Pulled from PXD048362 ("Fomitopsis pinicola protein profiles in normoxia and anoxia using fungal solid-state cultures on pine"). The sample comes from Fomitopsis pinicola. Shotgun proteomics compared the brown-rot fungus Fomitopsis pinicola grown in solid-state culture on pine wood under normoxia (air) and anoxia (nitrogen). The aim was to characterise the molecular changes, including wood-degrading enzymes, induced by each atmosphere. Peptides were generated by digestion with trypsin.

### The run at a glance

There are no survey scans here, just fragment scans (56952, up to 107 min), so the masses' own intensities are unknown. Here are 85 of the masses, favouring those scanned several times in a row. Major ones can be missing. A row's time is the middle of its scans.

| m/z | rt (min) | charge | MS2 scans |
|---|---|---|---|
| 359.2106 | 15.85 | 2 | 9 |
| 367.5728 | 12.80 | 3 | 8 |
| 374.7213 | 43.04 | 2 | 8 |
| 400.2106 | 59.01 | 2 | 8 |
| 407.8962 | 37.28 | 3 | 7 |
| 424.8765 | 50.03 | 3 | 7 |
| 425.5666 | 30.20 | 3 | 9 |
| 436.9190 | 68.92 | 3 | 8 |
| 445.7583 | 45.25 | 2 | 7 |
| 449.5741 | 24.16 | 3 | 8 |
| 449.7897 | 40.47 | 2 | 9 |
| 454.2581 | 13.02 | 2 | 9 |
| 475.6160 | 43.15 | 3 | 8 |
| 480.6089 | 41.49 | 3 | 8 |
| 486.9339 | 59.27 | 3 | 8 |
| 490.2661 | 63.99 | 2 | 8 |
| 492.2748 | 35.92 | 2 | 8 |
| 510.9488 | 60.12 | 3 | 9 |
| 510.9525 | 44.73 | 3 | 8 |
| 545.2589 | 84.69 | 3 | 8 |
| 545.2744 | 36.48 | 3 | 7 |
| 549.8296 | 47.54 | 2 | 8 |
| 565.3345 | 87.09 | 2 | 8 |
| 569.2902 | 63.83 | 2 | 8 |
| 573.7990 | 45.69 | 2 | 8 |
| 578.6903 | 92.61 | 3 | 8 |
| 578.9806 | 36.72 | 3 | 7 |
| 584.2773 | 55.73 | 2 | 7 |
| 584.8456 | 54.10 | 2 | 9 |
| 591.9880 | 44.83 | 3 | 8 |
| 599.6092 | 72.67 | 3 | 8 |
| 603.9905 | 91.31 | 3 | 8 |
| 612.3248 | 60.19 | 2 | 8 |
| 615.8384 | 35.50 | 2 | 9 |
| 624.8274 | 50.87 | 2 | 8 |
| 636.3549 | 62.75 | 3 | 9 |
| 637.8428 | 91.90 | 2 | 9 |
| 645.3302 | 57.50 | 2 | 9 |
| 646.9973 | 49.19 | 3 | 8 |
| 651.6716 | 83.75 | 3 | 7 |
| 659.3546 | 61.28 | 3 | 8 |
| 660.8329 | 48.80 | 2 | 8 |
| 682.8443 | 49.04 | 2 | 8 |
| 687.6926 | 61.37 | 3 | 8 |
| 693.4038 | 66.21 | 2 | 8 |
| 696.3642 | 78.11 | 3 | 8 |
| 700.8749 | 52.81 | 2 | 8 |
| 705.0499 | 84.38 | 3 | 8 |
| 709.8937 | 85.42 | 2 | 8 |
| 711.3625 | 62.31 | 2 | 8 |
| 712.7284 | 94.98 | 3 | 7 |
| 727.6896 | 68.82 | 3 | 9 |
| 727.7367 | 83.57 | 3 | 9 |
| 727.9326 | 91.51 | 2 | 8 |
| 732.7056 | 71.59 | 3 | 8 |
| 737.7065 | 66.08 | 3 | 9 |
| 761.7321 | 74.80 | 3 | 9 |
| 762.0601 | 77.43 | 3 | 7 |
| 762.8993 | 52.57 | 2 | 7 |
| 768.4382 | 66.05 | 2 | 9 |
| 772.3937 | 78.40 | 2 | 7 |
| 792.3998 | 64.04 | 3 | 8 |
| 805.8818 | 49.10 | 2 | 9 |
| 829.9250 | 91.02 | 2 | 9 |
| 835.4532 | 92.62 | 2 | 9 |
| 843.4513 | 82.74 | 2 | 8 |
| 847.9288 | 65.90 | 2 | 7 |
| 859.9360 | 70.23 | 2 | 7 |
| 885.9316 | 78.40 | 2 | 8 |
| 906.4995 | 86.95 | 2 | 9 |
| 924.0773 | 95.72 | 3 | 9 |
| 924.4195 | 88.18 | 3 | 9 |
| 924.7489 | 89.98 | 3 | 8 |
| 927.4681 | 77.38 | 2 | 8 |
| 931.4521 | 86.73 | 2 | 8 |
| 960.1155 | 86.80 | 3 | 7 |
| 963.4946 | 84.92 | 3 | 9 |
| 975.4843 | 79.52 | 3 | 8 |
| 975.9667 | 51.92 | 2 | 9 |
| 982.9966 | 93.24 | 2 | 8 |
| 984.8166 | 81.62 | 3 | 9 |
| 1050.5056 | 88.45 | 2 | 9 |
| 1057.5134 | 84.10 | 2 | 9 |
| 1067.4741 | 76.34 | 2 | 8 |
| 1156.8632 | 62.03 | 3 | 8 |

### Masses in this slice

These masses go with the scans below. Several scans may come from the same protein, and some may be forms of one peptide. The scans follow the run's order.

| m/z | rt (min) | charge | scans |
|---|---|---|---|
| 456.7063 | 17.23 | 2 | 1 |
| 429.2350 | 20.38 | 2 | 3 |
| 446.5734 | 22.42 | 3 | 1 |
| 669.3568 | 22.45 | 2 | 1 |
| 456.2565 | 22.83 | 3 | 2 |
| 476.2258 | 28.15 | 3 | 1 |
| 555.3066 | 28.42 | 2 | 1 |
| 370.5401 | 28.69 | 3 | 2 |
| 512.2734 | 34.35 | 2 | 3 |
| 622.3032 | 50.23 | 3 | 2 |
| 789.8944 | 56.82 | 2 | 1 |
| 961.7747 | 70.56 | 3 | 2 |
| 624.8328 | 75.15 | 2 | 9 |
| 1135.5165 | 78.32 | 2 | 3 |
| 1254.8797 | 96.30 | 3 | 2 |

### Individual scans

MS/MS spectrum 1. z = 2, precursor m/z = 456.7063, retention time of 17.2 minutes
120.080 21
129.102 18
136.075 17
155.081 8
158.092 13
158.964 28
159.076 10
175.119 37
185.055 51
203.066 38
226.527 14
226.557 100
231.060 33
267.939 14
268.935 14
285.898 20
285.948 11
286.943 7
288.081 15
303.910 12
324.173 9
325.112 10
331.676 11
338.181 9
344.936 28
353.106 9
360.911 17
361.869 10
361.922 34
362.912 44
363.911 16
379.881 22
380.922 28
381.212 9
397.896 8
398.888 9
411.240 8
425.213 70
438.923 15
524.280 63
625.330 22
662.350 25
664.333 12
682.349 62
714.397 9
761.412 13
Explained peaks: 175.119 -> y1; 338.181 -> y2; 425.213 -> y3; 524.280 -> y4; 625.330 -> y5; 682.349 -> y6; 231.060 -> b2; 288.081 -> b3; 158.092 -> y1-NH3; 664.333 -> y6-H2O; 203.066 -> a2; 136.075 -> Imm-Y
Candidate: DDGTVSYR (0.99)
From: Intradiol ring-cleavage dioxygenases domain-containing protein (FOMPIDRAFT_1123737, S8FNJ1, Fomitopsis schrenkii)

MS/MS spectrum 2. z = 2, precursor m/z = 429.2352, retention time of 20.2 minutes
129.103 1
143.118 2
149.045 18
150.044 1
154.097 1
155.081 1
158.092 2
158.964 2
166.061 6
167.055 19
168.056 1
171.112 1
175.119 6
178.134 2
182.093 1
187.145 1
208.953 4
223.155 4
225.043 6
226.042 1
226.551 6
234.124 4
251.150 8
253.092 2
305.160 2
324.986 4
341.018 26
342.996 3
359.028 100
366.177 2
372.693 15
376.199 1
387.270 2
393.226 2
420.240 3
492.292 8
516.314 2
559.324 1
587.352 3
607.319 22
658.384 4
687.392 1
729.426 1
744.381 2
Explained peaks: 175.119 -> y1; 393.226 -> y3; 492.292 -> y4; 607.319 -> y5; 744.381 -> y6; 372.693 -> y6++; 251.150 -> b2; 366.177 -> b3; 158.092 -> y1-NH3; 305.160 -> y2-NH3; 376.199 -> y3-NH3; 223.155 -> a2
Candidate: LHDVAFR (0.99)
From: Beta-hexosaminidase (FOMPIDRAFT_129075, S8EE03, Fomitopsis schrenkii)
Probably co-isolated: QAAAEVLR, 2+, precursor 429.25. Ions: 387.270 -> y3; 516.314 -> y4; 587.352 -> y5; 658.384 -> y6; 729.426 -> y7

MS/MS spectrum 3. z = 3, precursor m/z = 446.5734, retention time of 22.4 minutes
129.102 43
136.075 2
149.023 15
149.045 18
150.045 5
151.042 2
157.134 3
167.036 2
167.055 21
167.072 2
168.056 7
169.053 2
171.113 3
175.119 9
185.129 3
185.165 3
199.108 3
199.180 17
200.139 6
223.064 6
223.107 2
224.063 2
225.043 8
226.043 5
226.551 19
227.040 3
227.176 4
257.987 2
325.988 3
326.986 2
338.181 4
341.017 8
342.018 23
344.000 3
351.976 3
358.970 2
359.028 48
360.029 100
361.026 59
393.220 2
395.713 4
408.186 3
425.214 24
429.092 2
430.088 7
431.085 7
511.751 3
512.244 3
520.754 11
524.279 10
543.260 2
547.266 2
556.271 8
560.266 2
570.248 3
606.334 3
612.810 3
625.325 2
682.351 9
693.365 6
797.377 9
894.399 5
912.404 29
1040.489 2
Against scan 1, this peptide measures about 425.30 Da heavier. Recurring here: that scan's y1, y2, y3, y4, y5 and y6.
Explained peaks: 175.119 -> y1; 338.181 -> y2; 425.214 -> y3; 524.279 -> y4; 625.325 -> y5; 682.351 -> y6; 797.377 -> y7; 912.404 -> y8; 1040.489 -> y9; 520.754 -> y9++; 556.271 -> y10++; 612.810 -> y11++; 227.176 -> b2; 408.186 -> y3-NH3; 894.399 -> y8-H2O; 511.751 -> y9-H2O++; 512.244 -> y9-NH3++; 547.266 -> y10-H2O++; 199.180 -> a2; 136.075 -> Imm-Y
Candidate: ILAKDDGTVSYR (0.99)
From: Intradiol ring-cleavage dioxygenases domain-containing protein (FOMPIDRAFT_1123737, S8FNJ1, Fomitopsis schrenkii)

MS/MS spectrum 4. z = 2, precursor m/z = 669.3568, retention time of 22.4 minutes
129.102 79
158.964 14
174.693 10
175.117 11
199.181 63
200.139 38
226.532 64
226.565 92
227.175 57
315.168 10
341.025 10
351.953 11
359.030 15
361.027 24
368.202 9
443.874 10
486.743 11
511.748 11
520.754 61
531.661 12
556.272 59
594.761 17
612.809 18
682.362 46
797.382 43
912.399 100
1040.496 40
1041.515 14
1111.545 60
The same neutral mass as scan 3, in a different charge state and at about the same time. Recurring here: scan 3's y1, y6, y7, y8, y9, y9++, y10++ and y11++.
Explained peaks: 175.117 -> y1; 682.362 -> y6; 797.382 -> y7; 912.399 -> y8; 1040.496 -> y9; 520.754 -> y9++; 1111.545 -> y10; 556.272 -> y10++; 612.809 -> y11++; 227.175 -> b2; 511.748 -> y9-H2O++; 199.181 -> a2; 200.139 -> AK internal; 315.168 -> AKD internal
Candidate: ILAKDDGTVSYR (0.99)
From: Intradiol ring-cleavage dioxygenases domain-containing protein (FOMPIDRAFT_1123737, S8FNJ1, Fomitopsis schrenkii)

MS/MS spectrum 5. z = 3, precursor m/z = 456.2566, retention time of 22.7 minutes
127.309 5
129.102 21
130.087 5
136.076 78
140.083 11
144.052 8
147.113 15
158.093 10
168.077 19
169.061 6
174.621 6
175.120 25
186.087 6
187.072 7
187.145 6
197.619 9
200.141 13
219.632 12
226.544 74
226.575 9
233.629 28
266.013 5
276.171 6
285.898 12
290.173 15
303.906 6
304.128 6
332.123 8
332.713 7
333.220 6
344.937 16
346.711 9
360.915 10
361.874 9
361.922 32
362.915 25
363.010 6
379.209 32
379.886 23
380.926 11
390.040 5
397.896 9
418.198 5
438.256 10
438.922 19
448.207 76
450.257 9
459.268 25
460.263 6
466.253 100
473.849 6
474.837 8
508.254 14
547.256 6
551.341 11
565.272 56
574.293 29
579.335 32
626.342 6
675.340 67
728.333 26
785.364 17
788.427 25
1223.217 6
Explained peaks: 175.120 -> y1; 459.268 -> y4; 574.293 -> y5; 675.340 -> y6; 788.427 -> y7; 466.253 -> b4; 233.629 -> b4++; 579.335 -> b5; 290.173 -> b5++; 346.711 -> b6++; 158.093 -> y1-NH3; 438.256 -> a4; 551.341 -> a5; 450.257 -> p-H2O+++
Candidate: TRAHLLTDNLGR (0.99)
From: Beta-hexosaminidase (FOMPIDRAFT_129075, S8EE03, Fomitopsis schrenkii)
Probably co-isolated: QGYGEGFR, 2+, precursor 457.21. Ions: 186.087 -> b2; 379.209 -> y3; 508.254 -> y4; 565.272 -> y5; 728.333 -> y6

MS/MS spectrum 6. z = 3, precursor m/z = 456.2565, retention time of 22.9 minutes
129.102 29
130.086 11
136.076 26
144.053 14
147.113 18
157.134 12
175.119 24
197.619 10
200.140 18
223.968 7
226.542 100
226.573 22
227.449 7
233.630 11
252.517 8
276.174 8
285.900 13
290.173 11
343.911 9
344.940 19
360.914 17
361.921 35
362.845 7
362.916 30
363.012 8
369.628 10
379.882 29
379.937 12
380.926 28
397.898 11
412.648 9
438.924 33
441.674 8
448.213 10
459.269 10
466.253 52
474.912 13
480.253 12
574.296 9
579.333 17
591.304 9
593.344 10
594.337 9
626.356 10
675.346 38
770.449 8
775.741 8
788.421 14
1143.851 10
The same precursor as scan 5 and at about the same time. Recurring here: scan 5's b4++, b5, b5++, y1, y4, y5, y6 and y7.
Explained peaks: 175.119 -> y1; 459.269 -> y4; 574.296 -> y5; 675.346 -> y6; 788.421 -> y7; 466.253 -> b4; 233.630 -> b4++; 579.333 -> b5; 290.173 -> b5++
Candidate: TRAHLLTDNLGR (0.99)
From: Beta-hexosaminidase (FOMPIDRAFT_129075, S8EE03, Fomitopsis schrenkii)

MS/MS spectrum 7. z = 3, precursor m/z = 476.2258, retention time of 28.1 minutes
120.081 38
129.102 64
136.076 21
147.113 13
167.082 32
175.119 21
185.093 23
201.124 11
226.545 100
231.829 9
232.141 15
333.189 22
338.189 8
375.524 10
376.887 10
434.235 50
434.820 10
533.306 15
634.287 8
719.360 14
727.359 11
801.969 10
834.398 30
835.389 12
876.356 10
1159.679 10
Explained peaks: 175.119 -> y1; 232.141 -> y2; 333.189 -> y3; 434.235 -> y4; 533.306 -> y5; 719.360 -> y7; 834.398 -> y8; 876.356 -> b8-H2O; 120.081 -> Imm-F
Candidate: EMGFKDGEVTTGR (0.99)
From: Intradiol ring-cleavage dioxygenases domain-containing protein (FOMPIDRAFT_1123737, S8FNJ1, Fomitopsis schrenkii)

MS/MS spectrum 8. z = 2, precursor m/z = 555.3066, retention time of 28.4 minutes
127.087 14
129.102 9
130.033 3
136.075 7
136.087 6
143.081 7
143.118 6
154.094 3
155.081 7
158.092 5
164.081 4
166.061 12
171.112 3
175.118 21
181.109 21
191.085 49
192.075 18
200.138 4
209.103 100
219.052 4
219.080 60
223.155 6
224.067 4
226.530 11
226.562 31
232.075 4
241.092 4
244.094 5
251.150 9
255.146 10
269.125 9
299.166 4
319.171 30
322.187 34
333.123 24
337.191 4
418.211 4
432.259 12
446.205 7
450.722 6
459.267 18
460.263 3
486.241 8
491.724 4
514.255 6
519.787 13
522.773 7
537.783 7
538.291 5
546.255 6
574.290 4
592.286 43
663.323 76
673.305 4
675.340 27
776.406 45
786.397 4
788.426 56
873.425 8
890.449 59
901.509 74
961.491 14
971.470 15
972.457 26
Against scan 6, the neutral mass is about 257.15 Da lighter. Recurring here: that scan's y1, y4, y5, y6 and y7. Moved by the same mass: scan 6's b4 to 209.103 (b2 here), b5 to 322.187 (b3 here).
Explained peaks: 175.118 -> y1; 459.267 -> y4; 574.290 -> y5; 675.340 -> y6; 788.426 -> y7; 901.509 -> y8; 519.787 -> y9++; 209.103 -> b2; 322.187 -> b3; 158.092 -> y1-NH3; 181.109 -> a2
Candidate: AHLLTDNLGR (0.99)
From: Beta-hexosaminidase (FOMPIDRAFT_129075, S8EE03, Fomitopsis schrenkii)
Probably co-isolated: M(+15.99)ANLAC(+57.02)IGSR, 2+, precursor 554.77. Ions: 219.080 -> b2; 319.171 -> y3; 333.123 -> b3; 432.259 -> y4; 446.205 -> b4; 592.286 -> y5; 663.323 -> y6; 776.406 -> y7; 890.449 -> y8; 961.491 -> y9

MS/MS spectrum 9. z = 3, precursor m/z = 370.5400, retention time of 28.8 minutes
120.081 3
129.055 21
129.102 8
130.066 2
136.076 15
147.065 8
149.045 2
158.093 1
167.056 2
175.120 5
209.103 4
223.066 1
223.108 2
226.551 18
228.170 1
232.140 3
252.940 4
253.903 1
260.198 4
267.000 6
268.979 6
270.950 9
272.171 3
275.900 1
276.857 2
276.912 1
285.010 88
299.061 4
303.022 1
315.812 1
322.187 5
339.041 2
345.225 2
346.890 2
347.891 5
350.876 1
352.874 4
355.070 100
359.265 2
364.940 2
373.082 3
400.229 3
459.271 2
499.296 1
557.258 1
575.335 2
Same neutral mass as scan 8, in a different charge state and at about the same time. The peaks in common include scan 8's b2, b3, y1 and y4.
Explained peaks: 175.120 -> y1; 232.140 -> y2; 345.225 -> y3; 459.271 -> y4; 209.103 -> b2; 322.187 -> b3; 158.093 -> y1-NH3
Candidate: AHLLTDNLGR (0.90)
From: Beta-hexosaminidase (FOMPIDRAFT_129075, S8EE03, Fomitopsis schrenkii)

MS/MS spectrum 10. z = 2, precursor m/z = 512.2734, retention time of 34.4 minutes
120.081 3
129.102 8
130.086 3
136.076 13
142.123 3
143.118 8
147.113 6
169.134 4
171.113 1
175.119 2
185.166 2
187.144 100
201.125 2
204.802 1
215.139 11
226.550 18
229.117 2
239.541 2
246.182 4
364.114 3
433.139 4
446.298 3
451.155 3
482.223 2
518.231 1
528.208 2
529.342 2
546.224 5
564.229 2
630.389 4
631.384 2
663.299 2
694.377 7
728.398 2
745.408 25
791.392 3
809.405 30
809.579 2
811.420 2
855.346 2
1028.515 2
Explained peaks: 147.113 -> y1; 246.182 -> y2; 446.298 -> y4; 694.377 -> y6; 809.405 -> y7; 215.139 -> b2; 129.102 -> y1-H2O; 130.086 -> y1-NH3; 745.408 -> y7-CH4SO; 791.392 -> y7-H2O; 187.144 -> a2; 201.125 -> SL internal; 229.117 -> LD internal; 364.114 -> DTM(+15.99) internal
Candidate: TLDTM(+15.99)SLVK (0.99)
From: Beta-hexosaminidase (FOMPIDRAFT_129075, S8EE03, Fomitopsis schrenkii)

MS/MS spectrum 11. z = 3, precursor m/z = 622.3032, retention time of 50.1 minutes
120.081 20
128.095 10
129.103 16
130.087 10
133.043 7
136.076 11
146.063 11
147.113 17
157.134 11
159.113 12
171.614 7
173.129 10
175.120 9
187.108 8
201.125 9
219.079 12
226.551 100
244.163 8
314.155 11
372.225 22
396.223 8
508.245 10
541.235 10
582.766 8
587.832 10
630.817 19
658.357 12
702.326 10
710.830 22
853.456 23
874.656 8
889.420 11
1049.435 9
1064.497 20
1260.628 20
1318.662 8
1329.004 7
Explained peaks: 147.113 -> y1; 372.225 -> y3; 1064.497 -> y8; 1260.628 -> y10; 630.817 -> y10++; 710.830 -> y11++; 219.079 -> b2; 702.326 -> b6; 129.103 -> y1-H2O; 130.087 -> y1-NH3; 314.155 -> b3-H2O; 133.043 -> Imm-C(cam); 136.076 -> Imm-Y
Candidate: MSLIC(+57.02)PVYEERDPQK (0.99)
From: Intradiol ring-cleavage dioxygenases domain-containing protein (FOMPIDRAFT_1123737, S8FNJ1, Fomitopsis schrenkii)

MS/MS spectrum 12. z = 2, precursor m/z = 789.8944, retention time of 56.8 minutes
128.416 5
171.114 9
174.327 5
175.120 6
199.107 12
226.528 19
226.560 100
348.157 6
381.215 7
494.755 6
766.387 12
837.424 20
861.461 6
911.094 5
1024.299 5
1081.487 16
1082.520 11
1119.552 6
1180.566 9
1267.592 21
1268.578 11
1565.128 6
Explained peaks: 175.120 -> y1; 766.387 -> y6; 837.424 -> y7; 1081.487 -> y9; 1180.566 -> y10; 1267.592 -> y11; 199.107 -> b2; 381.215 -> b4-H2O; 171.114 -> a2
Candidate: TPLSVEDAPAYPYR (0.99)
From: Beta-hexosaminidase (FOMPIDRAFT_129075, S8EE03, Fomitopsis schrenkii)

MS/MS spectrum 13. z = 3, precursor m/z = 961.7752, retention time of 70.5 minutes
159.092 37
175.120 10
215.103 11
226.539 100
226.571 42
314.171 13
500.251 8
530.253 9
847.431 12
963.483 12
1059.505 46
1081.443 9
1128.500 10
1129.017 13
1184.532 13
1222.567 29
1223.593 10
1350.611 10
Explained peaks: 175.120 -> y1; 847.431 -> y7; 1059.505 -> y9; 530.253 -> y9++; 1222.567 -> y10; 1350.611 -> y11; 1128.500 -> y20++; 215.103 -> b2; 314.171 -> b3; 500.251 -> b4; 159.092 -> Imm-W
Candidate: VDVWQADGDGIYDVQYPDSKEVNDR (0.90)
From: Intradiol ring-cleavage dioxygenases domain-containing protein (FOMPIDRAFT_1123737, S8FNJ1, Fomitopsis schrenkii)

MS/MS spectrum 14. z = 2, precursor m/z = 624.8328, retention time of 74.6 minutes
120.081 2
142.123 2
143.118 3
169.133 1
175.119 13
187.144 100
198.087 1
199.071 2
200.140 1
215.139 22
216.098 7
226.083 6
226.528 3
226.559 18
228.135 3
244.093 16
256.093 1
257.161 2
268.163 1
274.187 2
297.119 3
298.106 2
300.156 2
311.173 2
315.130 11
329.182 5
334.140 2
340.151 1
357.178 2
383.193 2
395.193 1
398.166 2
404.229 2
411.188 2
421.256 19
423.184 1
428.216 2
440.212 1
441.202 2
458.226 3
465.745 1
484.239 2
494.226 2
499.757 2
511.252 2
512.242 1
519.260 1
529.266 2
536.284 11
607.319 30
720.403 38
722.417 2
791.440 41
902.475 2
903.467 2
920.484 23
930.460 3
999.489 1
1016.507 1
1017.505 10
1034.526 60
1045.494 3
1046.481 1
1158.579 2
Explained peaks: 175.119 -> y1; 274.187 -> y2; 421.256 -> y3; 536.284 -> y4; 607.319 -> y5; 720.403 -> y6; 791.440 -> y7; 920.484 -> y8; 1034.526 -> y9; 215.139 -> b2; 329.182 -> b3; 458.226 -> b4; 529.266 -> b5; 257.161 -> y2-NH3; 404.229 -> y3-NH3; 519.260 -> y4-NH3; 902.475 -> y8-H2O; 1016.507 -> y9-H2O; 1017.505 -> y9-NH3; 311.173 -> b3-H2O; 440.212 -> b4-H2O; 441.202 -> b4-NH3; 511.252 -> b5-H2O; 187.144 -> a2; 200.140 -> LN-CO internal; 216.098 -> NE-CO internal; 226.083 -> NE-H2O internal; 228.135 -> LN internal; 244.093 -> NE internal; 297.119 -> NEA-H2O internal; 300.156 -> LAD internal; 315.130 -> NEA internal; 334.140 -> ADF internal; 357.178 -> LNE internal; 428.216 -> LNEA internal; 120.081 -> Imm-F
Candidate: TLNEALADFVR (0.99)
From: Beta-hexosaminidase (FOMPIDRAFT_129075, S8EE03, Fomitopsis schrenkii)

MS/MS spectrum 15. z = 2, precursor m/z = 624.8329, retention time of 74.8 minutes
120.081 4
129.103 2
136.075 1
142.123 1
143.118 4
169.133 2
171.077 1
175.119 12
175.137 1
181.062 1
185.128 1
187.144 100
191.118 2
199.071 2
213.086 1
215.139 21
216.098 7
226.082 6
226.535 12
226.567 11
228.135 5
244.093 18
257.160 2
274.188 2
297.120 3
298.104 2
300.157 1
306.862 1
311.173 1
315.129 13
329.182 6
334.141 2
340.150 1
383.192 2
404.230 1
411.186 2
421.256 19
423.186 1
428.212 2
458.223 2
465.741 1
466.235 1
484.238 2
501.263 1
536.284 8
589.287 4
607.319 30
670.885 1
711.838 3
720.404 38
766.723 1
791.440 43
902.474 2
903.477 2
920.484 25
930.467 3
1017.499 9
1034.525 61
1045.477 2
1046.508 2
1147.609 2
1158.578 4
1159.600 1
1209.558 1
The same precursor as scan 14 and at about the same time. Shared peaks include scan 14's y2, y3, y4, y5, y6, y7, y8 and y9.
Explained peaks: 175.119 -> y1; 274.188 -> y2; 421.256 -> y3; 536.284 -> y4; 607.319 -> y5; 720.404 -> y6; 791.440 -> y7; 920.484 -> y8; 1034.525 -> y9; 1147.609 -> y10; 215.139 -> b2; 329.182 -> b3; 458.223 -> b4; 257.160 -> y2-NH3; 404.230 -> y3-NH3; 902.474 -> y8-H2O; 1017.499 -> y9-NH3; 311.173 -> b3-H2O; 187.144 -> a2; 185.128 -> AL internal; 216.098 -> NE-CO internal; 226.082 -> NE-H2O internal; 228.135 -> LN internal; 244.093 -> NE internal; 297.120 -> NEA-H2O internal; 300.157 -> LAD internal; 315.129 -> NEA internal; 334.141 -> ADF internal; 428.212 -> LNEA internal; 120.081 -> Imm-F
Candidate: TLNEALADFVR (0.99)
From: Beta-hexosaminidase (FOMPIDRAFT_129075, S8EE03, Fomitopsis schrenkii)

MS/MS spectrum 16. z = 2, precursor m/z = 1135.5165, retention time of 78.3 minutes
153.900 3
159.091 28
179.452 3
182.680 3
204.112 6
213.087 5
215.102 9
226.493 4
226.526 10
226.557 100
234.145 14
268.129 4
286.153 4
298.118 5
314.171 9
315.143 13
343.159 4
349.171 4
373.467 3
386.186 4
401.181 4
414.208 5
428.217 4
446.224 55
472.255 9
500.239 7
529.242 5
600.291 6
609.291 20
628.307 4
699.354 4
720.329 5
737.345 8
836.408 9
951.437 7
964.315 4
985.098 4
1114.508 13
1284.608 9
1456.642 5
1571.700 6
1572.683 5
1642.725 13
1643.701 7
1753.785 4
Relative to scan 13, the neutral mass is about 613.29 Da lighter. The peaks in common include scan 13's b2 and b3. Shifted by that mass: that scan's y7 to 234.145 (y2 here), y9 to 446.224 (y4 here), y10 to 609.291 (y5 here).
Explained peaks: 234.145 -> y2; 349.171 -> y3; 446.224 -> y4; 609.291 -> y5; 737.345 -> y6; 836.408 -> y7; 951.437 -> y8; 1114.508 -> y9; 1284.608 -> y11; 1456.642 -> y13; 1571.700 -> y14; 1642.725 -> y15; 215.102 -> b2; 314.171 -> b3; 628.307 -> b5; 699.354 -> b6; 428.217 -> y4-H2O; 720.329 -> y6-NH3; 213.087 -> PD internal; 286.153 -> VW internal; 315.143 -> WQ internal; 343.159 -> DVQ internal; 401.181 -> DVW internal; 529.242 -> DVWQ internal; 159.091 -> Imm-W
Candidate: VDVWQADGDGIYDVQYPDSK (0.99)
From: Intradiol ring-cleavage dioxygenases domain-containing protein (FOMPIDRAFT_1123737, S8FNJ1, Fomitopsis schrenkii)

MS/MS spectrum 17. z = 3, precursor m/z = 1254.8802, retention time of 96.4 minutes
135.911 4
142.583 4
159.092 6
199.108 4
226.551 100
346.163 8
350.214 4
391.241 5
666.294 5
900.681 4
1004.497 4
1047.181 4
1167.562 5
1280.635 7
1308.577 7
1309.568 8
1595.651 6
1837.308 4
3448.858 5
Explained peaks: 391.241 -> y3; 666.294 -> y5; 1308.577 -> y11; 1595.651 -> y14; 159.092 -> Imm-W
Candidate: VIHAASNYFYLDC(+57.02)GAGEWIGDDPTGNSWC(+57.02)DPFK (0.60)
From: Beta-hexosaminidase (FOMPIDRAFT_129075, S8EE03, Fomitopsis schrenkii), if the peptide is right

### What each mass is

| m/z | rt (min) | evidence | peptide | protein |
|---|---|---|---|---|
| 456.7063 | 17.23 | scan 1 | DDGTVSYR | Intradiol ring-cleavage dioxygenases domain-containing protein (S8FNJ1) |
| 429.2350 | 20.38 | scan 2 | LHDVAFR | Beta-hexosaminidase (S8EE03) |
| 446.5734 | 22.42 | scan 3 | ILAKDDGTVSYR | Intradiol ring-cleavage dioxygenases domain-containing protein (S8FNJ1) |
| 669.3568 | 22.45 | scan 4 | ILAKDDGTVSYR | Intradiol ring-cleavage dioxygenases domain-containing protein (S8FNJ1) |
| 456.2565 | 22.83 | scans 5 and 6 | TRAHLLTDNLGR | Beta-hexosaminidase (S8EE03) |
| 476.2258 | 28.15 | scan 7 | EMGFKDGEVTTGR | Intradiol ring-cleavage dioxygenases domain-containing protein (S8FNJ1) |
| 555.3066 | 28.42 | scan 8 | AHLLTDNLGR | Beta-hexosaminidase (S8EE03) |
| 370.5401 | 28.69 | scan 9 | AHLLTDNLGR | Beta-hexosaminidase (S8EE03) |
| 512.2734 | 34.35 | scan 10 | TLDTM(+15.99)SLVK | Beta-hexosaminidase (S8EE03) |
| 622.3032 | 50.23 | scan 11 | MSLIC(+57.02)PVYEERDPQK | Intradiol ring-cleavage dioxygenases domain-containing protein (S8FNJ1) |
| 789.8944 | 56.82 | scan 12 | TPLSVEDAPAYPYR | Beta-hexosaminidase (S8EE03) |
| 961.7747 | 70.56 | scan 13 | VDVWQADGDGIYDVQYPDSKEVNDR | Intradiol ring-cleavage dioxygenases domain-containing protein (S8FNJ1) |
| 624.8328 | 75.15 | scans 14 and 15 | TLNEALADFVR | Beta-hexosaminidase (S8EE03) |
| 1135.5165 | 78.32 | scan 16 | VDVWQADGDGIYDVQYPDSK | Intradiol ring-cleavage dioxygenases domain-containing protein (S8FNJ1) |
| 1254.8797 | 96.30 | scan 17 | VIHAASNYFYLDC(+57.02)GAGEWIGDDPTGNSWC(+57.02)DPFK (uncertain) | Beta-hexosaminidase (S8EE03), if the peptide is right |

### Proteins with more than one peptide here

- Scans 1, 3, 4, 7, 11, 13 and 16: 6 peptides of Intradiol ring-cleavage dioxygenases domain-containing protein (FOMPIDRAFT_1123737, S8FNJ1, Fomitopsis schrenkii). These scans cover residues 182-206, 209-220, 286-300 and 303-315 of its 345 residues.
- Scans 2, 5, 6, 8, 9, 10, 12, 14 and 15: 6 peptides of Beta-hexosaminidase (FOMPIDRAFT_129075, S8EE03, Fomitopsis schrenkii). These scans cover residues 68-79, 173-186, 205-213, 364-374 and 527-533 of its 560 residues. Scan 17 may belong here too.